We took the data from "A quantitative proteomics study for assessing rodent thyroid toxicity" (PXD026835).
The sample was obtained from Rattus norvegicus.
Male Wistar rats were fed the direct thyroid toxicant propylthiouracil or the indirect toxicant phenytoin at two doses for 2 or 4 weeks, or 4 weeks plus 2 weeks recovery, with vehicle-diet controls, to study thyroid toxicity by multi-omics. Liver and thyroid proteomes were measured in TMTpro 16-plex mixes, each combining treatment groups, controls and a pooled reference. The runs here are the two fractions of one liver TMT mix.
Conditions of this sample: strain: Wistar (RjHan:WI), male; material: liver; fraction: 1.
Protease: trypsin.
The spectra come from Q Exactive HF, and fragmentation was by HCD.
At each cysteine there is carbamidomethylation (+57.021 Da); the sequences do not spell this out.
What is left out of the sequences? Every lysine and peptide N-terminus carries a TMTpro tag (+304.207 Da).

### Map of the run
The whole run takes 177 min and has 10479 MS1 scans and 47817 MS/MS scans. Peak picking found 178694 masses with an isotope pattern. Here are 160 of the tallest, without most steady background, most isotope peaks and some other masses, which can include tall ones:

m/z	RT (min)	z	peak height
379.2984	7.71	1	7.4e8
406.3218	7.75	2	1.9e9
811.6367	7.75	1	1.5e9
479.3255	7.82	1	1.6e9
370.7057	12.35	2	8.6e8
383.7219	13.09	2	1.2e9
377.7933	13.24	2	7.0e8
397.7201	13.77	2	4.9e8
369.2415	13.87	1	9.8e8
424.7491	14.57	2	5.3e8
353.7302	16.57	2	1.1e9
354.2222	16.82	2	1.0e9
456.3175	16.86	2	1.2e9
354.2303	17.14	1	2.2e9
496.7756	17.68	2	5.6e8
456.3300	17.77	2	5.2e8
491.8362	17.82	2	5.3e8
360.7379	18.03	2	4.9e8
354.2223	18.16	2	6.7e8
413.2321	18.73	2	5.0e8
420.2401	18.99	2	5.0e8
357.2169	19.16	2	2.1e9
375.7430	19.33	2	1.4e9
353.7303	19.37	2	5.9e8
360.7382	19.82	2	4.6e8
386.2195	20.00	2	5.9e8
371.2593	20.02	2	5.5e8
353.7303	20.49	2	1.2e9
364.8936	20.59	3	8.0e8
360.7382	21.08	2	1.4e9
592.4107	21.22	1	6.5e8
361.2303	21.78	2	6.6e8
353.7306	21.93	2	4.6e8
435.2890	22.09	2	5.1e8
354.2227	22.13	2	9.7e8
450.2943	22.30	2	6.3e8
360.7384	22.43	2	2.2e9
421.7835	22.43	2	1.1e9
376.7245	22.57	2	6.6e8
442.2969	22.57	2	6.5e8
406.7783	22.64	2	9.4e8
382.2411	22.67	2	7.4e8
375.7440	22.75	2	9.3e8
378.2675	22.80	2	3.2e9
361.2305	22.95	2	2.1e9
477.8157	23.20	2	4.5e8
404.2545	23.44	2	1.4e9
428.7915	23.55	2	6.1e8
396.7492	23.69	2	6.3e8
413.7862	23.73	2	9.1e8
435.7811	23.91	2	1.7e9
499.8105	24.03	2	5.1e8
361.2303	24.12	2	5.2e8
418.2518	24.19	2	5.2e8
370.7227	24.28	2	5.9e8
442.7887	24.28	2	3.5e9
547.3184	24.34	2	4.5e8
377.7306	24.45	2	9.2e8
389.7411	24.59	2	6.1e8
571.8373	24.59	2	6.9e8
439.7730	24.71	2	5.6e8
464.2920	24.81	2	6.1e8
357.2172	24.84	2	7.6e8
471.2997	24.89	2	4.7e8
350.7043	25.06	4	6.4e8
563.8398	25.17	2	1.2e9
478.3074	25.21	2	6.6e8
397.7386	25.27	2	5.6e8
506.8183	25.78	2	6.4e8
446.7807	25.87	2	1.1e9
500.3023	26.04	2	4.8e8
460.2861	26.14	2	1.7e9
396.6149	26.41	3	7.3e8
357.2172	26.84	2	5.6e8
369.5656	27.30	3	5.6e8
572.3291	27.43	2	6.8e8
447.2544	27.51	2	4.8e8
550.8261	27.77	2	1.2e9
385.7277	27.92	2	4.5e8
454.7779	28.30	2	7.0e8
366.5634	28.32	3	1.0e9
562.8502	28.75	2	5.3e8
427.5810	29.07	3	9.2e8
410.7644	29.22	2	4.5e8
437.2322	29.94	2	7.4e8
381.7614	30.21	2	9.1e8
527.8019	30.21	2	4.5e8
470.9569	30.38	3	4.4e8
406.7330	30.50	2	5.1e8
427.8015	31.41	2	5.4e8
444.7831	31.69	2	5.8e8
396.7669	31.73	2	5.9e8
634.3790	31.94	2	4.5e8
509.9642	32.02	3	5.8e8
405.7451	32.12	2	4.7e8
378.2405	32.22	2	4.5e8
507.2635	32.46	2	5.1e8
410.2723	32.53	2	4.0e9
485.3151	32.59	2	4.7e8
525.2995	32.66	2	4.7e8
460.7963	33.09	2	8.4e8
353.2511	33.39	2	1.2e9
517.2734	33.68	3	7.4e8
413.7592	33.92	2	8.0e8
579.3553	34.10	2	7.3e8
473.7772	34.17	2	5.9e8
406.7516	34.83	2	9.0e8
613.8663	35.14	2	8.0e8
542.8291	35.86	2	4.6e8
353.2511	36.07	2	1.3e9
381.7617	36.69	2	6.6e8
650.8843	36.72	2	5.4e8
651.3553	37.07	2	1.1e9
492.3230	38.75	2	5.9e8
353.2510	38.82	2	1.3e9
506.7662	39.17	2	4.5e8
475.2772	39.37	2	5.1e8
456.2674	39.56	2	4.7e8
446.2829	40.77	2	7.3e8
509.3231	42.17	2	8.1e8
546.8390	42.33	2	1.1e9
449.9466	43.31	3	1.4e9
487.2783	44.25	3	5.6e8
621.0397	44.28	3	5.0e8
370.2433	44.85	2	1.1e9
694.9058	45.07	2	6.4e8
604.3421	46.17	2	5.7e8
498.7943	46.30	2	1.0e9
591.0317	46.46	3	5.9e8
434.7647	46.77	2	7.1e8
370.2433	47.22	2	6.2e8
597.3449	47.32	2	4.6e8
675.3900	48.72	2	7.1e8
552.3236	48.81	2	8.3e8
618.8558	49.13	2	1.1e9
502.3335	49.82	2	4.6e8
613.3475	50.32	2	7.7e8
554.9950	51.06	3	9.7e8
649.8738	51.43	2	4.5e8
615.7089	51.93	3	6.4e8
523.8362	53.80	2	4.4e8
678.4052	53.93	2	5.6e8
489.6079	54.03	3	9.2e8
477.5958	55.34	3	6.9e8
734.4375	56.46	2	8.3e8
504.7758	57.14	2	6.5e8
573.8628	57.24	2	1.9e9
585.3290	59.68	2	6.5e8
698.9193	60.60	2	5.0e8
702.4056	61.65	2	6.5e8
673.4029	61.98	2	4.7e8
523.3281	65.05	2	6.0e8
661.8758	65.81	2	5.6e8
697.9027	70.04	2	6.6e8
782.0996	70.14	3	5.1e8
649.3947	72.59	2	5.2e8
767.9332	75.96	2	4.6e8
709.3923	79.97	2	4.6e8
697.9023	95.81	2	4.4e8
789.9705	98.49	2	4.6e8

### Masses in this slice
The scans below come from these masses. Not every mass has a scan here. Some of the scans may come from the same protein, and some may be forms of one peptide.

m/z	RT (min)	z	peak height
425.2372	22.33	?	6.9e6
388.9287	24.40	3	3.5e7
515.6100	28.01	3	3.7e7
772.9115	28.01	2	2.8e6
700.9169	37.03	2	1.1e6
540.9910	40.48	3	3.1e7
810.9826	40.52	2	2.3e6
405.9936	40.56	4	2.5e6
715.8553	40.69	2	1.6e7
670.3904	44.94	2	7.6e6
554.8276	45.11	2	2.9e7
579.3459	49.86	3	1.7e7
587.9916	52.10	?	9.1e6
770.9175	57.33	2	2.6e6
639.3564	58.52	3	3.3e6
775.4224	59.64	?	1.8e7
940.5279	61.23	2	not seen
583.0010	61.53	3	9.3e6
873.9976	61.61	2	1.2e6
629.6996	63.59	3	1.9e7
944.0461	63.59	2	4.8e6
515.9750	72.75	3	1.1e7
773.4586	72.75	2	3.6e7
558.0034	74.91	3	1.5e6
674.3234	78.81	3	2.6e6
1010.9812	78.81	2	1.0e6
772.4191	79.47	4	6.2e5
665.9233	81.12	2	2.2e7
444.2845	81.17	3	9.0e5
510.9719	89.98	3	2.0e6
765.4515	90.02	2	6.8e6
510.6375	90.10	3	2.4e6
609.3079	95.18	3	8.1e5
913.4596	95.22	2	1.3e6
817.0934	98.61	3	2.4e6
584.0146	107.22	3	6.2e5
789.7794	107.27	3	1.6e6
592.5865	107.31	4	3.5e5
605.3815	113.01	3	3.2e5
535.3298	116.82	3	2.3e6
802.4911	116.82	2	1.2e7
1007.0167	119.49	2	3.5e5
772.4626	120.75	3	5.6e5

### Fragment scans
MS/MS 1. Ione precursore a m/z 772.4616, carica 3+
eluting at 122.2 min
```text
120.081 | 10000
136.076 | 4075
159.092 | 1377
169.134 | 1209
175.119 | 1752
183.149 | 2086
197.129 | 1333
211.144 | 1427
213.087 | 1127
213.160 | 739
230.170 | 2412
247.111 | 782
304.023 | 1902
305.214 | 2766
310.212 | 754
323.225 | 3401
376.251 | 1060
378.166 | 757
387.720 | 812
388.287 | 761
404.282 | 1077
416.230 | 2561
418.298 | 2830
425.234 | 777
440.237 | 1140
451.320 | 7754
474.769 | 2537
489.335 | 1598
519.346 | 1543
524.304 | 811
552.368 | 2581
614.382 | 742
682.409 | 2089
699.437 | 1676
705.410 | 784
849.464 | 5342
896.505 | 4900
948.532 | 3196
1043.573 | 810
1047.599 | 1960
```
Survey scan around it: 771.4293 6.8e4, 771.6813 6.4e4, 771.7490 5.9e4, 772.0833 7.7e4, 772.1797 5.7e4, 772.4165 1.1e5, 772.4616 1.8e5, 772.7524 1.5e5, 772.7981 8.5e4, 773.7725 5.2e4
Annotation:
451.320,y1
552.368,y2
699.437,y3
376.251,b1
489.335,b2
705.410,b4
849.464,b6
948.532,b7
1047.599,b8
682.409,y3-NH3
213.160,internal VL
120.081,imm(F)
305.214,cleaved tag
Plausible peptides: {"AISESGVVLITELFTK": 0.99}
Source protein: Liver carboxylesterase B-1 (Q63010)

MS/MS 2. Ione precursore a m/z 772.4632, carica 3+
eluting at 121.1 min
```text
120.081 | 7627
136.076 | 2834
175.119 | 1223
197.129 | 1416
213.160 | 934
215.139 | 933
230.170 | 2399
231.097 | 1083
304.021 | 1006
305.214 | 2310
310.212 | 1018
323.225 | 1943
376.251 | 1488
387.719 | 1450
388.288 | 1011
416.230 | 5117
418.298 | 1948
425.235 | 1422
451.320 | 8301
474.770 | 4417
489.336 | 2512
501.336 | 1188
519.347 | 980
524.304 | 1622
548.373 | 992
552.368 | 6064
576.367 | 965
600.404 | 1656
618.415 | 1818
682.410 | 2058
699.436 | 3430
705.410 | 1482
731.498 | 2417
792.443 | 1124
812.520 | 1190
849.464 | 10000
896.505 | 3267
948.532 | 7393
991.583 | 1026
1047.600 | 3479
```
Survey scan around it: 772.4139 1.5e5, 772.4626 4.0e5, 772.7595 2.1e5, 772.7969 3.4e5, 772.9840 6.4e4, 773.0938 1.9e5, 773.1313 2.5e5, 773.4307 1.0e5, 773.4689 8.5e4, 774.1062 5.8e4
Same precursor as scan 1. Shared peaks include that scan's b2, b4, b6, b7, b8, y1, y2 and y3.
Annotation:
451.320,y1
552.368,y2
699.436,y3
812.520,y4
376.251,b1
489.336,b2
576.367,b3
705.410,b4
792.443,b5
849.464,b6
948.532,b7
1047.600,b8
682.410,y3-NH3
548.373,a3
197.129,internal IT-H2O
213.160,internal VL
215.139,internal IT
231.097,internal TE
120.081,imm(F)
305.214,cleaved tag
Plausible peptides: {"AISESGVVLITELFTK": 0.99}
Source protein: Liver carboxylesterase B-1 (Q63010)

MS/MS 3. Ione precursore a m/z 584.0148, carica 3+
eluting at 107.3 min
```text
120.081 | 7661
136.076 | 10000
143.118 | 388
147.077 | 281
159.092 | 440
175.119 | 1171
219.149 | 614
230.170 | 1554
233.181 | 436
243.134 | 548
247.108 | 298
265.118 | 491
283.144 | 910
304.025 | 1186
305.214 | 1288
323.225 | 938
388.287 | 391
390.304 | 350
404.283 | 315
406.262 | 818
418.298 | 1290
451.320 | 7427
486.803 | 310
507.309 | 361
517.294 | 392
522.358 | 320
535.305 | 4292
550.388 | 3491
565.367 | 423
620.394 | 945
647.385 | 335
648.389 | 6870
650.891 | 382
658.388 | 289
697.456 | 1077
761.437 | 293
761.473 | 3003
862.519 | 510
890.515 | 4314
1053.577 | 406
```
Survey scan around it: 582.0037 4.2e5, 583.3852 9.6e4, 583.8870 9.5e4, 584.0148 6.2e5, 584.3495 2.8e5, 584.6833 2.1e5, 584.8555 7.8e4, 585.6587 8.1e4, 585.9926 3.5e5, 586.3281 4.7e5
Annotation:
451.320,y1
550.388,y2
697.456,y3
406.262,b1
535.305,b2
648.389,b3
761.473,b4
890.515,b5
1053.577,b6
517.294,b2-H2O
507.309,a2
620.394,a3
862.519,a5
243.134,internal EL
120.081,imm(F)
136.076,imm(Y)
305.214,cleaved tag
Plausible peptides: {"TELLEYFVK": 0.99}
Source protein: E3 ubiquitin/ISG15 ligase TRIM25 (Trim25, Q6P7B3)

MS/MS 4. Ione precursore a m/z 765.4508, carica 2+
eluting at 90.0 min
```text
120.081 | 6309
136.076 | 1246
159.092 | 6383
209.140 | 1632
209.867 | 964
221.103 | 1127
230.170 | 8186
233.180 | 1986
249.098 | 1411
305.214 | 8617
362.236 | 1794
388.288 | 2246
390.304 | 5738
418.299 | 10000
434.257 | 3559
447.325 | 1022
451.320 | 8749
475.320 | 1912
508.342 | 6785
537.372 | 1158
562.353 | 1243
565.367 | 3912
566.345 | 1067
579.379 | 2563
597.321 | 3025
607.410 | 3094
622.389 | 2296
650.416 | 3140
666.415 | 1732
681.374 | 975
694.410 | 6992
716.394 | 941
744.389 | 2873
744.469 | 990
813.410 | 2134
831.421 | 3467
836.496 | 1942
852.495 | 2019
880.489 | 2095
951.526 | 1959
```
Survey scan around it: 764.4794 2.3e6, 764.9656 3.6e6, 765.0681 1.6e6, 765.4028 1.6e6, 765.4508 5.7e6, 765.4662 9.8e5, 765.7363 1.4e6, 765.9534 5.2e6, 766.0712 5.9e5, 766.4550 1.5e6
Annotation:
451.320,y1
579.379,y2
650.416,y3
836.496,y4
418.299,b1
565.367,b2
694.410,b3
880.489,b4
951.526,b5
562.353,y2-NH3
390.304,a1
537.372,a2
666.415,a3
852.495,a4
120.081,imm(F)
159.092,imm(W)
305.214,cleaved tag
Plausible peptides: {"LFEWAQK": 0.99}
Source protein: Peroxisomal acyl-coenzyme A oxidase 2 (Acox2, P97562)

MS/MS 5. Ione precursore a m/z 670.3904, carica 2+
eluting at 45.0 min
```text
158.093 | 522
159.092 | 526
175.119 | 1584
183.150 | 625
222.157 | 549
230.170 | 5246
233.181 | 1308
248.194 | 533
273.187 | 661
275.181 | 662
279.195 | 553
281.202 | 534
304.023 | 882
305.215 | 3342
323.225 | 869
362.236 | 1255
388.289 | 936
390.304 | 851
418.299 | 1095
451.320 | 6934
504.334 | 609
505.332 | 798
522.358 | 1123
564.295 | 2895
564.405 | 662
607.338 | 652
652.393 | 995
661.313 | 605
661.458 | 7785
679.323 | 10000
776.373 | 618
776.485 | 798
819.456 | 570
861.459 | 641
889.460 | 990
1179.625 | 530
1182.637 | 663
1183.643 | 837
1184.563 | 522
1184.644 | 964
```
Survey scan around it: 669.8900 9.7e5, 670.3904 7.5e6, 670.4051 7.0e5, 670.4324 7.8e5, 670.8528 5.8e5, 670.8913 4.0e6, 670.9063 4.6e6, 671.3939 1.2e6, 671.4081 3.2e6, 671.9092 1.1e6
Annotation:
451.320,y1
564.405,y2
661.458,y3
776.485,y4
362.236,b1
564.295,b3
679.323,b4
776.373,b5
889.460,b6
661.313,b4-H2O
861.459,a6
305.215,cleaved tag
Plausible peptides: {"GSDDPIK": 0.99}
Source protein: Liver carboxylesterase B-1 (Q63010)

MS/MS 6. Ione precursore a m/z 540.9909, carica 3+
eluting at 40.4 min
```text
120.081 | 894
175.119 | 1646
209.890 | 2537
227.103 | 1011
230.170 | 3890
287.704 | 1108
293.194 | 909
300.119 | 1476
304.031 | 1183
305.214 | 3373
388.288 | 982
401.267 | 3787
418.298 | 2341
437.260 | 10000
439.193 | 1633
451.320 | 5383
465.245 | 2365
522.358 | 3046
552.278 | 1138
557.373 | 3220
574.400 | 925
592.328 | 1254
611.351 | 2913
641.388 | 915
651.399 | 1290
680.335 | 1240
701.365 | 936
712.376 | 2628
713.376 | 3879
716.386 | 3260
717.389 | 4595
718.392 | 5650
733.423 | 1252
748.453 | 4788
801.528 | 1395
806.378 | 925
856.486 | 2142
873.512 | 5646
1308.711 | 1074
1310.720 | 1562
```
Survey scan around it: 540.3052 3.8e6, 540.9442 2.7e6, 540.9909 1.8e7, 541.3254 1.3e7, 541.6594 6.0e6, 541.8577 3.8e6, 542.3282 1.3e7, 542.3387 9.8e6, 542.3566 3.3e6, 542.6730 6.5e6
Annotation:
451.320,y1
522.358,y2
651.399,y3
748.453,y4
418.298,b1
574.400,b2
287.704,b2++
873.512,b5
437.260,b5++
557.373,b2-NH3
856.486,b5-NH3
300.119,internal PSD
305.214,cleaved tag
Plausible peptides: {"LRPSDPEAK": 0.99}
Source protein: Peroxisomal acyl-coenzyme A oxidase 2 (Acox2, P97562)

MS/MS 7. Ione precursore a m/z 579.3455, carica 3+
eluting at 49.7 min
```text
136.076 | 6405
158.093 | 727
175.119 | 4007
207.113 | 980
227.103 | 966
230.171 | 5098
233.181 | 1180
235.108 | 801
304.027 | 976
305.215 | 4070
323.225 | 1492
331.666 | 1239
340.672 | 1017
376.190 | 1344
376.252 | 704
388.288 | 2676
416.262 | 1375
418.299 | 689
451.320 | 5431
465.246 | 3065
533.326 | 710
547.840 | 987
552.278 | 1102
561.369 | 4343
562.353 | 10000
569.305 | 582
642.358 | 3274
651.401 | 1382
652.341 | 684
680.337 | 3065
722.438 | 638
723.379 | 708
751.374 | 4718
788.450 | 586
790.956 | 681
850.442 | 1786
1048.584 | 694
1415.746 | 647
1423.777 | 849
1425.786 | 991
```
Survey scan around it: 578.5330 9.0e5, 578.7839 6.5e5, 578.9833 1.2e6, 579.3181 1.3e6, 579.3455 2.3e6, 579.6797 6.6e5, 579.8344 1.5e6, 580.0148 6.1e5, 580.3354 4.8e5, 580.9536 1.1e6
Annotation:
175.119,y1
416.262,y3
642.358,y5
418.299,b1
533.326,b2
547.840,b4++
158.093,y1-NH3
305.215,cleaved tag
Plausible peptides: {"LDKEPEIQR": 0.90}
Source protein: Peroxisomal acyl-coenzyme A oxidase 2 (Acox2, P97562)

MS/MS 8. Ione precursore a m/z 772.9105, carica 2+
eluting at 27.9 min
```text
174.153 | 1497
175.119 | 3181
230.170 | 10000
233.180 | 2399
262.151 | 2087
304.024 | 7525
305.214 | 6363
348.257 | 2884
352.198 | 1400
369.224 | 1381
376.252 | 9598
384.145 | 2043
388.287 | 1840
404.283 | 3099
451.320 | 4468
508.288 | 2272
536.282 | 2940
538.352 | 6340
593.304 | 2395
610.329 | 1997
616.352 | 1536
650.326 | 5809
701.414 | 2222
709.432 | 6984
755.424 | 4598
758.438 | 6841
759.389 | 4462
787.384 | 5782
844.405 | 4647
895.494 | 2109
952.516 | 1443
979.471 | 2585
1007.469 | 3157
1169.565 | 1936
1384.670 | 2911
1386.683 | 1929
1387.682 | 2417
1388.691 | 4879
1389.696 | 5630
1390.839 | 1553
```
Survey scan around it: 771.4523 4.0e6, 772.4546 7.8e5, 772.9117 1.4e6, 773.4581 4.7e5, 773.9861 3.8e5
Annotation:
451.320,y1
538.352,y2
701.414,y3
758.438,y4
895.494,y5
952.516,y6
1169.565,y8
376.252,b1
536.282,b2
593.304,b3
650.326,b4
787.384,b5
844.405,b6
1007.469,b7
348.257,a1
508.288,a2
759.389,a5
979.471,a7
305.214,cleaved tag
Plausible peptides: {"ACGGHGYSK": 0.99}
Source protein: Peroxisomal acyl-coenzyme A oxidase 2 (Acox2, P97562)

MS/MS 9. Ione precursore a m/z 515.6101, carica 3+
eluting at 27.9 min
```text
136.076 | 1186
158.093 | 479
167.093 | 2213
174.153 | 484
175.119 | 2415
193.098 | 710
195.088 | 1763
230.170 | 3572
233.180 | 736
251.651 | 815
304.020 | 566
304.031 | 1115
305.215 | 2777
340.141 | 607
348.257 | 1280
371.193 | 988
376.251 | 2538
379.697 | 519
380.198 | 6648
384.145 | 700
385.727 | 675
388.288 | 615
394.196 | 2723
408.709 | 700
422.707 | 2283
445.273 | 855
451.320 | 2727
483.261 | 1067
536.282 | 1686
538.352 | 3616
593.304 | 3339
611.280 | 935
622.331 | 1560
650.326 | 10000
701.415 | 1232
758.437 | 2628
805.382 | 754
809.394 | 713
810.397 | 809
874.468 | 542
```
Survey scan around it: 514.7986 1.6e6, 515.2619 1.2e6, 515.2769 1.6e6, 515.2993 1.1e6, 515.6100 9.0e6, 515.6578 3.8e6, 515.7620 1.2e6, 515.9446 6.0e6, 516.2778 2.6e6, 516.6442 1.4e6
The same neutral mass as scan 8, in a different charge state and at about the same time. Shared peaks include that scan's b1, b2, b3, b4, y1, y2, y3 and y4.
Annotation:
451.320,y1
538.352,y2
701.415,y3
758.437,y4
376.251,b1
536.282,b2
593.304,b3
650.326,b4
394.196,b5++
422.707,b6++
348.257,a1
622.331,a4
167.093,internal GH-CO
195.088,internal GH
136.076,imm(Y)
305.215,cleaved tag
Plausible peptides: {"ACGGHGYSK": 0.99}
Source protein: Peroxisomal acyl-coenzyme A oxidase 2 (Acox2, P97562)

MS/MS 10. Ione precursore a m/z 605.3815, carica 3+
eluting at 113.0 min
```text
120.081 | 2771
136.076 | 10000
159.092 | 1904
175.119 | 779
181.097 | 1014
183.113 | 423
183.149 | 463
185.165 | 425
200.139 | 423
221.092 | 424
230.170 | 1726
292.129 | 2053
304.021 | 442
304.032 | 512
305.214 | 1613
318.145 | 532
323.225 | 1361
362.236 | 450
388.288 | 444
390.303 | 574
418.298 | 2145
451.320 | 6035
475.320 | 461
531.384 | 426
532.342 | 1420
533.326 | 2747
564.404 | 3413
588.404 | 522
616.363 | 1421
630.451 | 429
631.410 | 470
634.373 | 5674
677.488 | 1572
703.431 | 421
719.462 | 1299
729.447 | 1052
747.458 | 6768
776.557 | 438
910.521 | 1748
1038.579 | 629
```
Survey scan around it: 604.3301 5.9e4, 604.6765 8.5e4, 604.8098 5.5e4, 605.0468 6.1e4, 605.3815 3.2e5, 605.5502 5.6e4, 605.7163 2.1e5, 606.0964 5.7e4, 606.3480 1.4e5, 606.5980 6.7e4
Annotation:
451.320,y1
564.404,y2
677.488,y3
776.557,y4
418.298,b1
533.326,b2
634.373,b3
747.458,b4
910.521,b5
1038.579,b6
616.363,b3-H2O
729.447,b4-H2O
390.303,a1
719.462,a4
292.129,internal YQ
136.076,imm(Y)
305.214,cleaved tag
Plausible peptides: {"LDTIYQVLLK": 0.99}
Source protein: E3 ubiquitin/ISG15 ligase TRIM25 (Trim25, Q6P7B3)

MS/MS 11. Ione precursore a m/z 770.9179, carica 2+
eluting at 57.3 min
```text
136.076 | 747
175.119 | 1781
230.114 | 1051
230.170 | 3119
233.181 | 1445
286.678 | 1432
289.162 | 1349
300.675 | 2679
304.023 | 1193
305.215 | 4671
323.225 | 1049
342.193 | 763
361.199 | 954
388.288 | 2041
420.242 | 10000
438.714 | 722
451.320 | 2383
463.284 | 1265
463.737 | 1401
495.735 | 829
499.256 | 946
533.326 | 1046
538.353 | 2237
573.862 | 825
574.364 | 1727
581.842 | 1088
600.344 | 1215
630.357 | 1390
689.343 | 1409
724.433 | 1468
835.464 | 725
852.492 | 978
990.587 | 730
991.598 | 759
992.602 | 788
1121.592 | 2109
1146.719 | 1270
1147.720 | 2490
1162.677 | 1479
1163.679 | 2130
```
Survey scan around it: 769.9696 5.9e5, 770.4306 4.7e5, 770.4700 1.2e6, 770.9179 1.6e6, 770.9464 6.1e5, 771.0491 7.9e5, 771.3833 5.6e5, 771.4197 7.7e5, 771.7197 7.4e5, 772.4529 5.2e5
Annotation:
451.320,y1
538.353,y2
724.433,y3
1121.592,y7
420.242,b1
305.215,cleaved tag
Plausible peptides: {"DPENGWSK": 0.80, "DHMQWSK picked at isotope +1": 0.05}
Another sequence also explains some of the peaks.
Source protein: Kelch-like protein 31 (Klhl31, A6I1G5), if the peptide is right

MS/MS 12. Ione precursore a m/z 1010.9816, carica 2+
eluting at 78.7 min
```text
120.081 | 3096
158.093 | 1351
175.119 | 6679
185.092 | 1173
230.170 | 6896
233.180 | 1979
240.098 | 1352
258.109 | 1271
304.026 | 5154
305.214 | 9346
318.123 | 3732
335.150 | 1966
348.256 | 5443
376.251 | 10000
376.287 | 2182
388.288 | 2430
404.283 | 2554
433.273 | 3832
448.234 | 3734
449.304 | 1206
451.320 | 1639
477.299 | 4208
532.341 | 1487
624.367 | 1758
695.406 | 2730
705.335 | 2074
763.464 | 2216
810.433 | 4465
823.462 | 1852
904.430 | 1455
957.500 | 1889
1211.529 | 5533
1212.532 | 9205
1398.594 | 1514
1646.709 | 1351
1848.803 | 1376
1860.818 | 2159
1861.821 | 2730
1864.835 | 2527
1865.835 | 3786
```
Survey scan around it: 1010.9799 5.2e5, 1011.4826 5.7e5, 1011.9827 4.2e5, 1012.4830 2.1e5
Annotation:
175.119,y1
335.150,y2
448.234,y3
705.335,y6
904.430,y8
1211.529,y10
376.251,b1
477.299,b2
624.367,b3
695.406,b4
810.433,b5
957.500,b6
158.093,y1-NH3
318.123,y2-NH3
348.256,a1
449.304,a2
240.098,internal GAE-H2O
258.109,internal GAE
120.081,imm(F)
305.214,cleaved tag
Plausible peptides: {"ATFADFCAQGAEICR": 0.99}
Source protein: Peroxisomal acyl-coenzyme A oxidase 2 (Acox2, P97562)

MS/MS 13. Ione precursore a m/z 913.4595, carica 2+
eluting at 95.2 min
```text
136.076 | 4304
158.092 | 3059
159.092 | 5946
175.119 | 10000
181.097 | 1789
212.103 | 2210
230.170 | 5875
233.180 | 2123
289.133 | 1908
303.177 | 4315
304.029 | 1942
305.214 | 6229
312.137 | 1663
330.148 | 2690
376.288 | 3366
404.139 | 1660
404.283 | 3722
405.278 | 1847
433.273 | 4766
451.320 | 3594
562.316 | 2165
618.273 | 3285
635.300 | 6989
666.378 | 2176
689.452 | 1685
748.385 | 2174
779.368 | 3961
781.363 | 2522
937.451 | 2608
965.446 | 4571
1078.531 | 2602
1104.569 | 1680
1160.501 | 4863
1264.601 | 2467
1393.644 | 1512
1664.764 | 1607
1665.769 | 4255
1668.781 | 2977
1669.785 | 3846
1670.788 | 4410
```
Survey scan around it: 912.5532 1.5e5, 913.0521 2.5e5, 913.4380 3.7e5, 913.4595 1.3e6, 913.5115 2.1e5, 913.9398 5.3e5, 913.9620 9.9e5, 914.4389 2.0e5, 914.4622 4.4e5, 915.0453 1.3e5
Annotation:
175.119,y1
635.300,y5
748.385,y6
1104.569,y9
1264.601,y10
1393.644,y11
433.273,b1
562.316,b2
779.368,b4
965.446,b5
1078.531,b6
158.092,y1-NH3
289.133,y2-NH3
618.273,y5-NH3
405.278,a1
937.451,a5
312.137,internal PTM-H2O
330.148,internal PTM
404.139,internal CGW
159.092,imm(W)
305.214,cleaved tag
Plausible peptides: {"QECGWLLPTMMR": 0.99}
Source protein: Liver carboxylesterase B-1 (Q63010)
Probable co-eluting peptide: VFDYSEYWEGAR/2 at m/z 913.44, with y3 303.177, b3 666.378, y6 781.363, y9 1160.501

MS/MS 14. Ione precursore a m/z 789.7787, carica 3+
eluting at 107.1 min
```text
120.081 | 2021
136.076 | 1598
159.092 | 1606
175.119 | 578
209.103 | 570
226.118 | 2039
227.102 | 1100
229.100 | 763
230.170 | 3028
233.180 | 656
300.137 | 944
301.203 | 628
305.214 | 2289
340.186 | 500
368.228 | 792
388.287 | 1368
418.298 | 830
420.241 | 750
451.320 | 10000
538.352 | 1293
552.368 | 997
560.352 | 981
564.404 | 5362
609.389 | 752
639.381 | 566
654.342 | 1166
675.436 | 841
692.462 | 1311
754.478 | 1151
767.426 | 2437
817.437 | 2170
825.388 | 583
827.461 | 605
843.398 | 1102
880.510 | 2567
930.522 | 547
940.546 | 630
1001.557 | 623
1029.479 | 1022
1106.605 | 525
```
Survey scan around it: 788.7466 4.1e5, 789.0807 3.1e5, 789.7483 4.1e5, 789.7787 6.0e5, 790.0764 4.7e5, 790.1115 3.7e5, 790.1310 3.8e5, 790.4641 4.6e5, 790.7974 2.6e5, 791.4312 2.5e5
Annotation:
451.320,y1
639.381,y3
827.461,y5
940.546,y6
420.241,b1
654.342,b3
767.426,b4
880.510,b5
1106.605,b7
340.186,internal LPE
120.081,imm(F)
305.214,cleaved tag
Plausible peptides: {"DFSLLPELHALSTGMK": 0.99}
Source protein: Peroxisomal acyl-coenzyme A oxidase 2 (Acox2, P97562)

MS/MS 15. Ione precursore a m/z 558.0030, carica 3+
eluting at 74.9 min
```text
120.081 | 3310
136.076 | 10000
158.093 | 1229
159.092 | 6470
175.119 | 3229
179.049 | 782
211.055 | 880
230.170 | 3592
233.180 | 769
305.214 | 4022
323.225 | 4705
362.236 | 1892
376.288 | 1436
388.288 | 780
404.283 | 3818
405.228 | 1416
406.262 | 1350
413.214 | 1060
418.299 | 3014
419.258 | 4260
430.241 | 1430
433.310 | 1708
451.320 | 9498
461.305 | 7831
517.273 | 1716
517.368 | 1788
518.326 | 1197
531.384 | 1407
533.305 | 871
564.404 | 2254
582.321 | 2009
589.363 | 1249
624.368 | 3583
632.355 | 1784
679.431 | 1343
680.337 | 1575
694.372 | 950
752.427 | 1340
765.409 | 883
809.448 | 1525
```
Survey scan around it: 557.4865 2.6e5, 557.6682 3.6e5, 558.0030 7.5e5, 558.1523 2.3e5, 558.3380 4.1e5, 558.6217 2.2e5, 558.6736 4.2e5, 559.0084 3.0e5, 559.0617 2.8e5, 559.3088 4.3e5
Annotation:
451.320,y1
564.404,y2
679.431,y3
362.236,b1
461.305,b2
624.368,b3
752.427,b4
809.448,b5
433.310,a2
136.076,imm(Y)
305.214,cleaved tag
Plausible peptides: {"GVYQGALDLK": 0.99}
Source protein: E3 ubiquitin/ISG15 ligase TRIM25 (Trim25, Q6P7B3)

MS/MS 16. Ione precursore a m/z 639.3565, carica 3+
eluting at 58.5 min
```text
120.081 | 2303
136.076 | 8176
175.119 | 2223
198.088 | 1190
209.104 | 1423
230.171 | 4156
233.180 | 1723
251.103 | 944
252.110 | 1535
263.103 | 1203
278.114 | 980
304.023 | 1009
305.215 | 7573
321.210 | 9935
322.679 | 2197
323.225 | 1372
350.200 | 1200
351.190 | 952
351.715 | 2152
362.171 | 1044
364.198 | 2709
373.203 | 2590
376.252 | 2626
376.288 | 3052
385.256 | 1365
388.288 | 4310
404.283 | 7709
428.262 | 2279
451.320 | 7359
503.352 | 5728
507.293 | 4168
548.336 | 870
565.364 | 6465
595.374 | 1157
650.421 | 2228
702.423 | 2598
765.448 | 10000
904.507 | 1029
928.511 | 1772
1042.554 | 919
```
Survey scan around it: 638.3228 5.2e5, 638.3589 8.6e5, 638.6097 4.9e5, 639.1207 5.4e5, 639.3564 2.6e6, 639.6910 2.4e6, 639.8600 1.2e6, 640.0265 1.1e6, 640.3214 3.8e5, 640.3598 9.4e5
Annotation:
451.320,y1
565.364,y2
702.423,y3
351.715,y3++
404.283,b1
503.352,b2
650.421,b3
765.448,b4
928.511,b5
1042.554,b6
548.336,y2-NH3
376.288,a1
209.104,internal AH
252.110,internal HN
263.103,internal FD
278.114,internal YN
362.171,internal VFD
120.081,imm(F)
136.076,imm(Y)
305.215,cleaved tag
Plausible peptides: {"VVFDYNTAHNK": 0.99}
Source protein: E3 ubiquitin/ISG15 ligase TRIM25 (Trim25, Q6P7B3)

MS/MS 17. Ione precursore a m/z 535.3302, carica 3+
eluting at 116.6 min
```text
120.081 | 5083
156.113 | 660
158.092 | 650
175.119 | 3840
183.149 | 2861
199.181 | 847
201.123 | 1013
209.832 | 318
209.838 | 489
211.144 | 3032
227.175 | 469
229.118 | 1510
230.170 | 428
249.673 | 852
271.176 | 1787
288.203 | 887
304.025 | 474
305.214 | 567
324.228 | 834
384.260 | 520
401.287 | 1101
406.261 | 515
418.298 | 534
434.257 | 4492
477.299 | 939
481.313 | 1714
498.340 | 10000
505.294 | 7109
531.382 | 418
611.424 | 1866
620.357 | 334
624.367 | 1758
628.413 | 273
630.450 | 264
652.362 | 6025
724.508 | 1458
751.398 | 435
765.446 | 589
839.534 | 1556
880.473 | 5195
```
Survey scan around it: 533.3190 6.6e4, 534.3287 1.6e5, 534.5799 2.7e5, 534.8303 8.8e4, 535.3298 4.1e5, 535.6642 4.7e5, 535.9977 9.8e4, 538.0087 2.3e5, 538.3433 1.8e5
Annotation:
175.119,y1
288.203,y2
401.287,y3
498.340,y4
249.673,y4++
611.424,y5
724.508,y6
839.534,y7
434.257,b1
505.294,b2
652.362,b3
765.446,b4
880.473,b5
158.092,y1-NH3
271.176,y2-NH3
384.260,y3-NH3
481.313,y4-NH3
406.261,a1
477.299,a2
624.367,a3
183.149,internal LP-CO
199.181,internal LL-CO
201.123,internal LD-CO
211.144,internal LP
227.175,internal LL
229.118,internal LD
324.228,internal LLP
120.081,imm(F)
305.214,cleaved tag
Plausible peptides: {"EAFLDLLPLIR": 0.99}
Source protein: Peroxisomal acyl-coenzyme A oxidase 2 (Acox2, P97562)

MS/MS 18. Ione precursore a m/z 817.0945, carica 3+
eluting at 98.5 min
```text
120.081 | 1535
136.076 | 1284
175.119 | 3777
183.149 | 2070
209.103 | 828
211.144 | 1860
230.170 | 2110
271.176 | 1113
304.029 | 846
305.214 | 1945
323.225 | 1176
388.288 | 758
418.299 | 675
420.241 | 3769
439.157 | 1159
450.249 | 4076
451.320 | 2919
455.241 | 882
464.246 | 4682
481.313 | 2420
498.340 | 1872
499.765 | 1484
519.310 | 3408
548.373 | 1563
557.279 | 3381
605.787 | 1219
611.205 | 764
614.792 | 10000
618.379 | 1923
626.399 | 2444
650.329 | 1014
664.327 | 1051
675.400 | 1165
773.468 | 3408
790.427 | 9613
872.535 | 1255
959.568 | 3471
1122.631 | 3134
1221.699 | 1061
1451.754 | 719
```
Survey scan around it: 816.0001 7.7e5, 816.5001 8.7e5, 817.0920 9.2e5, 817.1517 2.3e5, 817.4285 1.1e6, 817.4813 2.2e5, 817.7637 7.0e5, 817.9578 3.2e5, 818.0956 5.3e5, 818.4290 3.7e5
Annotation:
175.119,y1
498.340,y4
626.399,y6
773.468,y7
872.535,y8
959.568,y9
1122.631,y10
1221.699,y11
1451.754,y13
420.241,b1
519.310,b2
618.379,b3
675.400,b4
790.427,b5
464.246,b6++
499.765,b7++
557.279,b8++
614.792,b9++
664.327,b10++
271.176,y2-NH3
481.313,y4-NH3
455.241,b6-H2O++
605.787,b9-H2O++
183.149,internal PI-CO
209.103,internal HA
211.144,internal PI
439.157,internal DHAD
120.081,imm(F)
136.076,imm(Y)
305.214,cleaved tag
Plausible peptides: {"DVVGDHADDVYSVFGAPILR": 0.99}
Source protein: Liver carboxylesterase B-1 (Q63010)

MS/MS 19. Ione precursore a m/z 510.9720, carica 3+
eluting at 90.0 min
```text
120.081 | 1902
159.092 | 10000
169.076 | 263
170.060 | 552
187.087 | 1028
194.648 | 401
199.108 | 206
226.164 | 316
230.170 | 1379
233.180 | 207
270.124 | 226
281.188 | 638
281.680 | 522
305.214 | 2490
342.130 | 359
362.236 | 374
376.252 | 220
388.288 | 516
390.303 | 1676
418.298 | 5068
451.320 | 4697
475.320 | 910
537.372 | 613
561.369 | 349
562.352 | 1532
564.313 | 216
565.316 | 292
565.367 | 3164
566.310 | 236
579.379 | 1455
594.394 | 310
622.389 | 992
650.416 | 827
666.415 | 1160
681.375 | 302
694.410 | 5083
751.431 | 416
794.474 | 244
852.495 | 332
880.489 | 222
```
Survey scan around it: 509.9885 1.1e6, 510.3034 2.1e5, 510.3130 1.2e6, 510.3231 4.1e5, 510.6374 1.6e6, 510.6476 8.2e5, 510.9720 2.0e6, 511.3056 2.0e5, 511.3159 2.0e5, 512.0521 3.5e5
Annotation:
451.320,y1
226.164,y1++
579.379,y2
650.416,y3
418.298,b1
565.367,b2
694.410,b3
880.489,b4
561.369,y2-H2O
562.352,y2-NH3
281.680,y2-NH3++
390.303,a1
537.372,a2
666.415,a3
852.495,a4
120.081,imm(F)
159.092,imm(W)
305.214,cleaved tag
Plausible peptides: {"LFEWAQK picked at isotope +1": 0.99}
Source protein: Peroxisomal acyl-coenzyme A oxidase 2 (Acox2, P97562)

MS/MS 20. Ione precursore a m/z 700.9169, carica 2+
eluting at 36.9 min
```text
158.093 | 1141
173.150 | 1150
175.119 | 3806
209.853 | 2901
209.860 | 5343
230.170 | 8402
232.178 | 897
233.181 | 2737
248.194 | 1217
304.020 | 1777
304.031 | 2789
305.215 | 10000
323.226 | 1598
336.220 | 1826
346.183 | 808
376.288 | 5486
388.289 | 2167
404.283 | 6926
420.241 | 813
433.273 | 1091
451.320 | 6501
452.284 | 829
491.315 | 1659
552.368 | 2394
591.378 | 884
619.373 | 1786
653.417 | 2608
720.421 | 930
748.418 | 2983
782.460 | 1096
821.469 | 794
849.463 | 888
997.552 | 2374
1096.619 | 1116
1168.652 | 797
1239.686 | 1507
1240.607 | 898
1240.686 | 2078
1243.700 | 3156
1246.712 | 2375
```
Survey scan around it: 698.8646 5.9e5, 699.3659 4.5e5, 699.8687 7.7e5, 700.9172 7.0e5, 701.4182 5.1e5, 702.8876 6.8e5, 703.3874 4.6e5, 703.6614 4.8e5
Annotation:
451.320,y1
552.368,y2
653.417,y3
782.460,y4
997.552,y6
404.283,b1
491.315,b2
619.373,b3
748.418,b4
849.463,b5
376.288,a1
591.378,a3
720.421,a4
821.469,a5
305.215,cleaved tag
Plausible peptides: {"VSQETTK": 0.99}
Source protein: Large ribosomal subunit protein bL32m (Mrpl32, D4AEG6)

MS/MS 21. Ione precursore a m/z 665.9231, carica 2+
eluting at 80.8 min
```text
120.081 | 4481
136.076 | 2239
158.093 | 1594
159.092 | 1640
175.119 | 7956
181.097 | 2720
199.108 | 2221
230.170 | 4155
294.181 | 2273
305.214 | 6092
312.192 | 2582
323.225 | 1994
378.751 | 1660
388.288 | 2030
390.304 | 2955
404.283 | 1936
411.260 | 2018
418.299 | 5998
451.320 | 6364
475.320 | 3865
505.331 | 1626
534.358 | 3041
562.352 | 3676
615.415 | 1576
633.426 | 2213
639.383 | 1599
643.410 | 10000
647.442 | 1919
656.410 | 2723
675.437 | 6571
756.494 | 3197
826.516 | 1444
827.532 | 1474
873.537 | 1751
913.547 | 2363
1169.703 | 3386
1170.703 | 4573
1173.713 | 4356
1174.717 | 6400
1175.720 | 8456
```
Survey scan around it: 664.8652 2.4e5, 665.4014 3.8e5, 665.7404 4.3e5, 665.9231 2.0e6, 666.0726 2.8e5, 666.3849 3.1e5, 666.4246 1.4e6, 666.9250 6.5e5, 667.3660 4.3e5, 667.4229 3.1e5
Annotation:
175.119,y1
656.410,y6
826.516,y8
913.547,y9
418.299,b1
505.331,b2
562.352,b3
675.437,b4
873.537,b6
158.093,y1-NH3
639.383,y6-NH3
390.304,a1
534.358,a3
647.442,a4
294.181,internal LPT-H2O
312.192,internal LPT
411.260,internal PTLV
305.214,cleaved tag
Plausible peptides: {"LSGLPTLVAR": 0.99}
Source protein: Peroxisomal acyl-coenzyme A oxidase 2 (Acox2, P97562)

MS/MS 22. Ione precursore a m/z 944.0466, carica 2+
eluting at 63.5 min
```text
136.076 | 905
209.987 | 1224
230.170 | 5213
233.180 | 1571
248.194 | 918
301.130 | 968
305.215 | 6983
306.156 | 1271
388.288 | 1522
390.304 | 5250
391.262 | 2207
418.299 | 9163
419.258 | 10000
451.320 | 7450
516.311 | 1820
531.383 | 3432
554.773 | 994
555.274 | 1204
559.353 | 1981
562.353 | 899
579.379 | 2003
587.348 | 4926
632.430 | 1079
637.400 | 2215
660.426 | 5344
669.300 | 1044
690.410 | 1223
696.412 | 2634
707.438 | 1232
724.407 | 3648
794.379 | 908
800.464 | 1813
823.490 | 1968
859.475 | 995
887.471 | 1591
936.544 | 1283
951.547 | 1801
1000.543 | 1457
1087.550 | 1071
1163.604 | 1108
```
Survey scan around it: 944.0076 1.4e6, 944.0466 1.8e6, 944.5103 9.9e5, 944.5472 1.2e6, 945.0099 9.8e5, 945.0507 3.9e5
Annotation:
451.320,y1
579.379,y2
707.438,y3
936.544,y5
418.299,b1
531.383,b2
660.426,b3
823.490,b4
951.547,b5
562.353,y2-NH3
690.410,y3-NH3
390.304,a1
632.430,a3
136.076,imm(Y)
305.215,cleaved tag
Plausible peptides: {"ILEYQTQQQK": 0.99}
Source protein: Peroxisomal acyl-coenzyme A oxidase 2 (Acox2, P97562)
Probable co-eluting peptide: NPAHYAEYWK/2 at m/z 944.01, with b2 516.311, b3 587.348, y2 637.400, b4 724.407, y3 800.464, b5 887.471, y5 1000.543, b7 1087.550, y6 1163.604

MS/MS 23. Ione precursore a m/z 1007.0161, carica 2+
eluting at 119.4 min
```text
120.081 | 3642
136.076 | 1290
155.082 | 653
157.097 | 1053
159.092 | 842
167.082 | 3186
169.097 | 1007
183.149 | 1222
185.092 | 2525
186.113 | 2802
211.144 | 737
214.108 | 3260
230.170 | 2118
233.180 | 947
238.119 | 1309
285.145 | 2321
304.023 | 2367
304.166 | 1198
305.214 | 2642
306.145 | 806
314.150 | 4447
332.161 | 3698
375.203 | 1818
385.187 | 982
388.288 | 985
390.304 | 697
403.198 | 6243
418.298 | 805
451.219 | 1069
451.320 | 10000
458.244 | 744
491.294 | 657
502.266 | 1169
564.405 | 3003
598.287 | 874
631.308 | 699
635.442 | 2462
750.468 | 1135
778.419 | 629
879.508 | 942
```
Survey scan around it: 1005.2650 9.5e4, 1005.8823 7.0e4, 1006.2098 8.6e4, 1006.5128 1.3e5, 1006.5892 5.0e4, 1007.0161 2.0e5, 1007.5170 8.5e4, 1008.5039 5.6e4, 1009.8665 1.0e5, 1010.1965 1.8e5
Annotation: nothing assigned
Plausible peptides: unassigned

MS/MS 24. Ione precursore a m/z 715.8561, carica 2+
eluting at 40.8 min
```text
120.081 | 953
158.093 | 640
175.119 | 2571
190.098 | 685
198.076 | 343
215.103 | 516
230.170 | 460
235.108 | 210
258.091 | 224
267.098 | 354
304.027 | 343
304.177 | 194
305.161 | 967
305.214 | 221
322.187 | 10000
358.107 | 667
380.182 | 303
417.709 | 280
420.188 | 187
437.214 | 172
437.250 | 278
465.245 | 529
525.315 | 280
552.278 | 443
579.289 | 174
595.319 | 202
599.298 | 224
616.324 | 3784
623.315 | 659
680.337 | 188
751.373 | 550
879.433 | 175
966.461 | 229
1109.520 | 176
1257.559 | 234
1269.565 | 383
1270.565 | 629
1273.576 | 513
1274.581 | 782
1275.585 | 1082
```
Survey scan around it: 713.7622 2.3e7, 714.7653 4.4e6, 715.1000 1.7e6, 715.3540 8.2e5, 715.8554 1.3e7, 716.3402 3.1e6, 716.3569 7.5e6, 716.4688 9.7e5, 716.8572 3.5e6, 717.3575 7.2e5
Annotation:
175.119,y1
322.187,y2
437.214,y3
579.289,y5
680.337,y6
879.433,y8
966.461,y9
465.245,b1
552.278,b2
623.315,b3
751.373,b4
1109.520,b8
158.093,y1-NH3
304.177,y2-H2O
305.161,y2-NH3
420.188,y3-NH3
437.250,a1
595.319,a3
120.081,imm(F)
305.214,cleaved tag
Plausible peptides: {"CSAQTAADFR": 0.99}
Source protein: Peroxisomal acyl-coenzyme A oxidase 2 (Acox2, P97562)

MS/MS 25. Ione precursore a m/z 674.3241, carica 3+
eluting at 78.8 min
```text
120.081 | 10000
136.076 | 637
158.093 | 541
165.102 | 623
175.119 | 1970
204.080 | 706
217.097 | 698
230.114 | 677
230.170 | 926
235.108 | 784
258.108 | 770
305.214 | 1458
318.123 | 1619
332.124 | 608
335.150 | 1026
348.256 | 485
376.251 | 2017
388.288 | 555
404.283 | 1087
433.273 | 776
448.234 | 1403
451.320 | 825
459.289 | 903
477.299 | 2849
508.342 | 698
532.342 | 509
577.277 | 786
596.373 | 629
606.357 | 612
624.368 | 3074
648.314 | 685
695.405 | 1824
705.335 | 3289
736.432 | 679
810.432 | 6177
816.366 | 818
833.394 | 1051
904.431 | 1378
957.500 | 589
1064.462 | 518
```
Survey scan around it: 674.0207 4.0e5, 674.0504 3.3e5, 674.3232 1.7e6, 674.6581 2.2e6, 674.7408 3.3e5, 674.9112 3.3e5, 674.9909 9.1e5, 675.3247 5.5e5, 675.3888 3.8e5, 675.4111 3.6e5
Same neutral mass as scan 12, in a different charge state and at about the same time. Recurring here: scan 12's b4, b5, b6, y1, y2, y3, y6 and y8.
Annotation:
175.119,y1
335.150,y2
448.234,y3
577.277,y4
648.314,y5
705.335,y6
833.394,y7
904.431,y8
1064.462,y9
376.251,b1
477.299,b2
624.368,b3
695.405,b4
810.432,b5
957.500,b6
158.093,y1-NH3
318.123,y2-NH3
816.366,y7-NH3
459.289,b2-H2O
606.357,b3-H2O
348.256,a1
596.373,a3
258.108,internal GAE
120.081,imm(F)
305.214,cleaved tag
Plausible peptides: {"ATFADFCAQGAEICR": 0.99}
Source protein: Peroxisomal acyl-coenzyme A oxidase 2 (Acox2, P97562)

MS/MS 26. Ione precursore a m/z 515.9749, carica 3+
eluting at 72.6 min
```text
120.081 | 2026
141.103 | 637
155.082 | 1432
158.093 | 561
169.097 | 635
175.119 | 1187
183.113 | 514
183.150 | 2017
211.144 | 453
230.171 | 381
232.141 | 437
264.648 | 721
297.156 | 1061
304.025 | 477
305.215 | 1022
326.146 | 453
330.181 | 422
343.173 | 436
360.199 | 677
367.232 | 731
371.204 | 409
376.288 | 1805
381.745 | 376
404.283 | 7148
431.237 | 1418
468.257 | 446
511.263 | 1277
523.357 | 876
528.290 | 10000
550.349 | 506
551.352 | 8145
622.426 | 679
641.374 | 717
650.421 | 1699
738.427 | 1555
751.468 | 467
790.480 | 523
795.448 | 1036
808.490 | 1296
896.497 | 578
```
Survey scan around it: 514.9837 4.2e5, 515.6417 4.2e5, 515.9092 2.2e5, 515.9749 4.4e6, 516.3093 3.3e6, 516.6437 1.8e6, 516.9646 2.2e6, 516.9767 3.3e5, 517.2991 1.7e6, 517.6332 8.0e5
Annotation:
175.119,y1
232.141,y2
360.199,y3
431.237,y4
528.290,y5
264.648,y5++
641.374,y6
738.427,y7
795.448,y8
896.497,y9
404.283,b1
551.352,b2
650.421,b3
751.468,b4
808.490,b5
158.093,y1-NH3
343.173,y3-NH3
511.263,y5-NH3
790.480,b5-H2O
376.288,a1
523.357,a2
622.426,a3
141.103,internal PA-CO
155.082,internal GP
169.097,internal PA
183.150,internal PL-CO
211.144,internal PL
297.156,internal PAQ
120.081,imm(F)
305.215,cleaved tag
Plausible peptides: {"VFVTGPLPAQGR": 0.99}
Source protein: RCG54768, isoform CRA_b (rCG_54768, A6IJ79)

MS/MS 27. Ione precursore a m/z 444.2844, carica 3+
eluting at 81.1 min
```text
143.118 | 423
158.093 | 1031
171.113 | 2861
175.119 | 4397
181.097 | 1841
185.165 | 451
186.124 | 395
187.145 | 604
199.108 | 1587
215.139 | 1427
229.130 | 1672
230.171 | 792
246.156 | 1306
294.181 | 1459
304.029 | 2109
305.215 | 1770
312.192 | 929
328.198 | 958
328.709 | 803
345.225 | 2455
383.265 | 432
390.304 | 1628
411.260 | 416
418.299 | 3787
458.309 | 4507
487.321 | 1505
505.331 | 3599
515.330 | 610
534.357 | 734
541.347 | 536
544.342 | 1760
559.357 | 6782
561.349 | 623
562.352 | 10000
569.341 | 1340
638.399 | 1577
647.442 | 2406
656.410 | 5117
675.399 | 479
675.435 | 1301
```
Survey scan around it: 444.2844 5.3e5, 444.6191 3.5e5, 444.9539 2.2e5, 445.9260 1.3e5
The same neutral mass as scan 21, at another charge and at about the same time. Shared peaks include scan 21's b1, b2, b3, b4, y1 and y6.
Annotation:
175.119,y1
246.156,y2
345.225,y3
458.309,y4
559.357,y5
656.410,y6
328.709,y6++
418.299,b1
505.331,b2
562.352,b3
675.435,b4
158.093,y1-NH3
229.130,y2-NH3
328.198,y3-NH3
541.347,y5-H2O
638.399,y6-H2O
487.321,b2-H2O
544.342,b3-H2O
390.304,a1
534.357,a3
647.442,a4
143.118,internal GL-CO
171.113,internal GL
181.097,internal PT-H2O
187.145,internal TL-CO
199.108,internal PT
215.139,internal TL
294.181,internal LPT-H2O
312.192,internal LPT
411.260,internal PTLV
305.215,cleaved tag
Plausible peptides: {"LSGLPTLVAR": 0.99}
Source protein: Peroxisomal acyl-coenzyme A oxidase 2 (Acox2, P97562)

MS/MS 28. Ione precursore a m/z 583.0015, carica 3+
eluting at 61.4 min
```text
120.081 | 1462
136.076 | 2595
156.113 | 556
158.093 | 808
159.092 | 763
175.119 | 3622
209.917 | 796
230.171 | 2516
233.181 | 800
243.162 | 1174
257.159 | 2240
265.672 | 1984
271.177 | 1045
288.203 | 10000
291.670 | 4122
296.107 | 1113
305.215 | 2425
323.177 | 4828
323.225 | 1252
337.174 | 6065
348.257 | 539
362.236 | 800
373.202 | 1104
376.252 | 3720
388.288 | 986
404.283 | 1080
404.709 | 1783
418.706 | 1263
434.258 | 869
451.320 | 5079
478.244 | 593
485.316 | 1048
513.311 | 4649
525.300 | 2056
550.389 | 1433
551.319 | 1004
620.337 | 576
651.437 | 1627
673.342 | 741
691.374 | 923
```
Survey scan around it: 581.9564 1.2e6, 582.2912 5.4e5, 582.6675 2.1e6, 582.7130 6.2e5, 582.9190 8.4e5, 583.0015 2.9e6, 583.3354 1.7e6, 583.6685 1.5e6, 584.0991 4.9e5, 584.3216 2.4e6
Annotation:
451.320,y1
550.389,y2
651.437,y3
376.252,b1
513.311,b2
257.159,b2++
673.342,b3
337.174,b3++
418.706,b4++
348.257,a1
485.316,a2
120.081,imm(F)
136.076,imm(Y)
305.215,cleaved tag
Plausible peptides: {"AHCYFITVK": 0.99}
Source protein: Peroxisomal acyl-coenzyme A oxidase 2 (Acox2, P97562)

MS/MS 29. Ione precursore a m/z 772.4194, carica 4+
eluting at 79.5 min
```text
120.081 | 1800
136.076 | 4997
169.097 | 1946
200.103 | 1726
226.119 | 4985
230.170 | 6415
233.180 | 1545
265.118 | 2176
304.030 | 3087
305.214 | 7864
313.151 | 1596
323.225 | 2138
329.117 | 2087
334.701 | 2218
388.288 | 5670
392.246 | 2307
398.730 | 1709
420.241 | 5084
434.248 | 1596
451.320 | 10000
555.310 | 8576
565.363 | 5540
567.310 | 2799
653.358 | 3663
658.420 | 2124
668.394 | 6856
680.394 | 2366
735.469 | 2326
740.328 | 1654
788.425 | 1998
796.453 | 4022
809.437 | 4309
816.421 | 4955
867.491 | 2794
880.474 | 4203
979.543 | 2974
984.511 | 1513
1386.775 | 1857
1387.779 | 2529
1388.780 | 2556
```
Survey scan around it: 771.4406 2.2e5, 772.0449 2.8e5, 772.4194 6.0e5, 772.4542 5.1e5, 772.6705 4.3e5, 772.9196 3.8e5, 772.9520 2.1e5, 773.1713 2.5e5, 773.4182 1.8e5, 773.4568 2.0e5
Annotation:
329.117,y2
740.328,y6
392.246,b1
555.310,b2
668.394,b3
796.453,b4
867.491,b5
265.118,y2-CH4SO
226.119,internal PGA
313.151,internal PQS
658.420,internal PQK
136.076,imm(Y)
305.214,cleaved tag
Plausible peptides: {"SYLQAQASPGATPQKPLPQSVM[Oxidation]Y": 0.90}
Source protein: Peroxisomal acyl-coenzyme A oxidase 2 (Acox2, P97562)

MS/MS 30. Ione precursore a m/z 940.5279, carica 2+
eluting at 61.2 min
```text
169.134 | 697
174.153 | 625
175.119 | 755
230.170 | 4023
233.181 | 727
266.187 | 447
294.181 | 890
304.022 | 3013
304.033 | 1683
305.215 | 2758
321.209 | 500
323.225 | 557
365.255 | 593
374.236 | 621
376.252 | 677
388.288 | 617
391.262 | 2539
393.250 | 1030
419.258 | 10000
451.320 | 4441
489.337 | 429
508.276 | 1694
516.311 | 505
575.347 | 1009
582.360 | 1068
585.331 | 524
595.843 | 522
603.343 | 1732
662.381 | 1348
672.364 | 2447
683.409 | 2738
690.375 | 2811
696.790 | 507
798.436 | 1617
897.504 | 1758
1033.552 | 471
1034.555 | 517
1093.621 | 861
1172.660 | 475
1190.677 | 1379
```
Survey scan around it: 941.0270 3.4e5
Annotation:
451.320,y1
582.360,y2
683.409,y3
798.436,y4
897.504,y5
1093.621,y7
1190.677,y8
595.843,y8++
419.258,b1
516.311,b2
603.343,b3
690.375,b4
1172.660,y8-H2O
585.331,b3-H2O
672.364,b4-H2O
391.262,a1
575.347,a3
662.381,a4
294.181,internal PPV
393.250,internal PPVV
508.276,internal PPVVD
305.215,cleaved tag
Plausible peptides: {"NPSSPPVVDTMK": 0.99}
Source protein: Liver carboxylesterase B-1 (Q63010)

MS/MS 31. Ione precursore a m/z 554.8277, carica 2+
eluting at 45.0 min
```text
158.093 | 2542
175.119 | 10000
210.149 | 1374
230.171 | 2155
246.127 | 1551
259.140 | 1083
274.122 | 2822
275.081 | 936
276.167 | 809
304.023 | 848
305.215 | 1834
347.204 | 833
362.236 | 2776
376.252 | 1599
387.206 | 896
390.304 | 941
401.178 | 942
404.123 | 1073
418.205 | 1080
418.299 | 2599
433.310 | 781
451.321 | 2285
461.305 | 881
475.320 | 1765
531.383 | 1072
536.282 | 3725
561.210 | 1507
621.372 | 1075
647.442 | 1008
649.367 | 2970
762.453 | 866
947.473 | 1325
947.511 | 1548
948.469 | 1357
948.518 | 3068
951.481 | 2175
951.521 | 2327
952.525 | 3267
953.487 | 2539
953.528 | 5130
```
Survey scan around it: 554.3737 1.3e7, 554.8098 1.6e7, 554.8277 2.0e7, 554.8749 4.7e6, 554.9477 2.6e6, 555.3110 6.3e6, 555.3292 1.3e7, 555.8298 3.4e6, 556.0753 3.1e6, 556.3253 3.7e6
Annotation:
175.119,y1
276.167,y2
347.204,y3
376.252,b1
536.282,b2
649.367,b3
762.453,b4
158.093,y1-NH3
259.140,y2-NH3
621.372,a3
387.206,internal CII
305.215,cleaved tag
Plausible peptides: {"ACIIATR": 0.99}
Source protein: Peroxisomal acyl-coenzyme A oxidase 2 (Acox2, P97562)

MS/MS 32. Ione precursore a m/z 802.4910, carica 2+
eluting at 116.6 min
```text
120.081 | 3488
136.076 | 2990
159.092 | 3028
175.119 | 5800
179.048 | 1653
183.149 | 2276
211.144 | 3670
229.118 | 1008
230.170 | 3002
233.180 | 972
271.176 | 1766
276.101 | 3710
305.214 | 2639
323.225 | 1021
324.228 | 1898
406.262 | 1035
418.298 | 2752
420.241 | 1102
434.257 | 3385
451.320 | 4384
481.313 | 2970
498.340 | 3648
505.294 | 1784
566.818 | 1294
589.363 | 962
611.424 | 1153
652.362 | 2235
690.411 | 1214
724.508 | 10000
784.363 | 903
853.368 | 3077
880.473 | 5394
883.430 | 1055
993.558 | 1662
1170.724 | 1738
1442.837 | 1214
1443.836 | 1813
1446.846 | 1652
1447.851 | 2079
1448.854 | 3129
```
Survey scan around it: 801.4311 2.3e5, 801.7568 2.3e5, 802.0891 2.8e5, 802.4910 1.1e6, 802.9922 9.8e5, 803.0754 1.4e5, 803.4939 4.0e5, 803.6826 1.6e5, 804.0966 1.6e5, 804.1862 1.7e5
The same neutral mass as scan 17, at another charge and at about the same time. Recurring here: that scan's b1, b2, b3, b5, y1, y4, y5 and y6.
Annotation:
175.119,y1
498.340,y4
611.424,y5
724.508,y6
1170.724,y10
434.257,b1
505.294,b2
652.362,b3
880.473,b5
993.558,b6
271.176,y2-NH3
481.313,y4-NH3
406.262,a1
183.149,internal LP-CO
211.144,internal LP
229.118,internal LD
324.228,internal LLP
120.081,imm(F)
305.214,cleaved tag
Plausible peptides: {"EAFLDLLPLIR": 0.99}
Source protein: Peroxisomal acyl-coenzyme A oxidase 2 (Acox2, P97562)

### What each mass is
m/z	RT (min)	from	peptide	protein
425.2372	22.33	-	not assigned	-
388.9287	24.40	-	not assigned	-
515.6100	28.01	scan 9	ACGGHGYSK	Acox2
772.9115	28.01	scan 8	ACGGHGYSK	Acox2
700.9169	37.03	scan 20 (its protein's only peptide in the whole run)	VSQETTK	Mrpl32 (rests on one peptide)
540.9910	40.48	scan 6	LRPSDPEAK	Acox2
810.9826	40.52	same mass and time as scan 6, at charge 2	LRPSDPEAK	Acox2
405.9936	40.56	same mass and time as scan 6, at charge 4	LRPSDPEAK	Acox2
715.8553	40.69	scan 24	CSAQTAADFR	Acox2
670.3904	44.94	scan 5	GSDDPIK	Liver carboxylesterase B-1 (Q63010)
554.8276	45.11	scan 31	ACIIATR	Acox2
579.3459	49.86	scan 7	LDKEPEIQR	Acox2
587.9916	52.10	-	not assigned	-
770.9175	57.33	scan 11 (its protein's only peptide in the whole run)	DPENGWSK (uncertain)	Klhl31, if the peptide is right (rests on one peptide)
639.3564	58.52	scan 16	VVFDYNTAHNK	Trim25
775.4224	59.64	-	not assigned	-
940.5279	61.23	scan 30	NPSSPPVVDTMK	Liver carboxylesterase B-1 (Q63010)
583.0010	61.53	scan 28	AHCYFITVK	Acox2
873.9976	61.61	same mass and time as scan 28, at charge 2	AHCYFITVK	Acox2
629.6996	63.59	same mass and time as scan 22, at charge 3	ILEYQTQQQK	Acox2
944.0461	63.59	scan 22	ILEYQTQQQK	Acox2
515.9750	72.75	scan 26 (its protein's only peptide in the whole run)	VFVTGPLPAQGR	RCG54768, isoform CRA_b (A6IJ79) (rests on one peptide)
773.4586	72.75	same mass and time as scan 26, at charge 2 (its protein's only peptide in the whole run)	VFVTGPLPAQGR	RCG54768, isoform CRA_b (A6IJ79) (rests on one peptide)
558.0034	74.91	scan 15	GVYQGALDLK	Trim25
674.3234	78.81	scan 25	ATFADFCAQGAEICR	Acox2
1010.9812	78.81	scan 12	ATFADFCAQGAEICR	Acox2
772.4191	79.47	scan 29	SYLQAQASPGATPQKPLPQSVM[Oxidation]Y	Acox2
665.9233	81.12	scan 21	LSGLPTLVAR	Acox2
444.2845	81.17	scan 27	LSGLPTLVAR	Acox2
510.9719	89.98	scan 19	LFEWAQK picked at isotope +1	Acox2
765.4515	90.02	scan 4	LFEWAQK	Acox2
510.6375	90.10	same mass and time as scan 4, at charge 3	LFEWAQK	Acox2
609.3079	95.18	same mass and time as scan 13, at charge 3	QECGWLLPTMMR	Liver carboxylesterase B-1 (Q63010)
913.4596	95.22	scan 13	QECGWLLPTMMR	Liver carboxylesterase B-1 (Q63010)
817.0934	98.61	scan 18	DVVGDHADDVYSVFGAPILR	Liver carboxylesterase B-1 (Q63010)
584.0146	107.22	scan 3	TELLEYFVK	Trim25
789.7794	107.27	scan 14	DFSLLPELHALSTGMK	Acox2
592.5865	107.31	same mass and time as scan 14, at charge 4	DFSLLPELHALSTGMK	Acox2
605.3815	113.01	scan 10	LDTIYQVLLK	Trim25
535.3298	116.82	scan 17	EAFLDLLPLIR	Acox2
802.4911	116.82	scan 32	EAFLDLLPLIR	Acox2
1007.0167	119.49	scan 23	not assigned	-
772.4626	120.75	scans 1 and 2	AISESGVVLITELFTK	Liver carboxylesterase B-1 (Q63010)

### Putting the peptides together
- Scans 1, 2, 5, 13, 18 and 30: 5 peptides of Liver carboxylesterase B-1 (Q63010). These scans cover residues 19-30, 243-258, 352-363, 404-410 and 461-480 of its 561 residues.
- Scans 3, 10, 15 and 16: 4 peptides of E3 ubiquitin/ISG15 ligase TRIM25 (Trim25, Q6P7B3). These scans cover residues 273-282, 335-344 and 464-483 of its 643 residues.
- Scans 4, 6, 7, 8, 9, 12, 14, 17, 19, 21, 22, 24, 25, 27, 28, 29, 31 and 32: 13 peptides of Peroxisomal acyl-coenzyme A oxidase 2 (Acox2, P97562). These scans cover residues 312-318, 328-346, 379-409, 411-429, 454-476, 485-494, 545-553, 562-570, 607-617 and 649-655 of its 681 residues.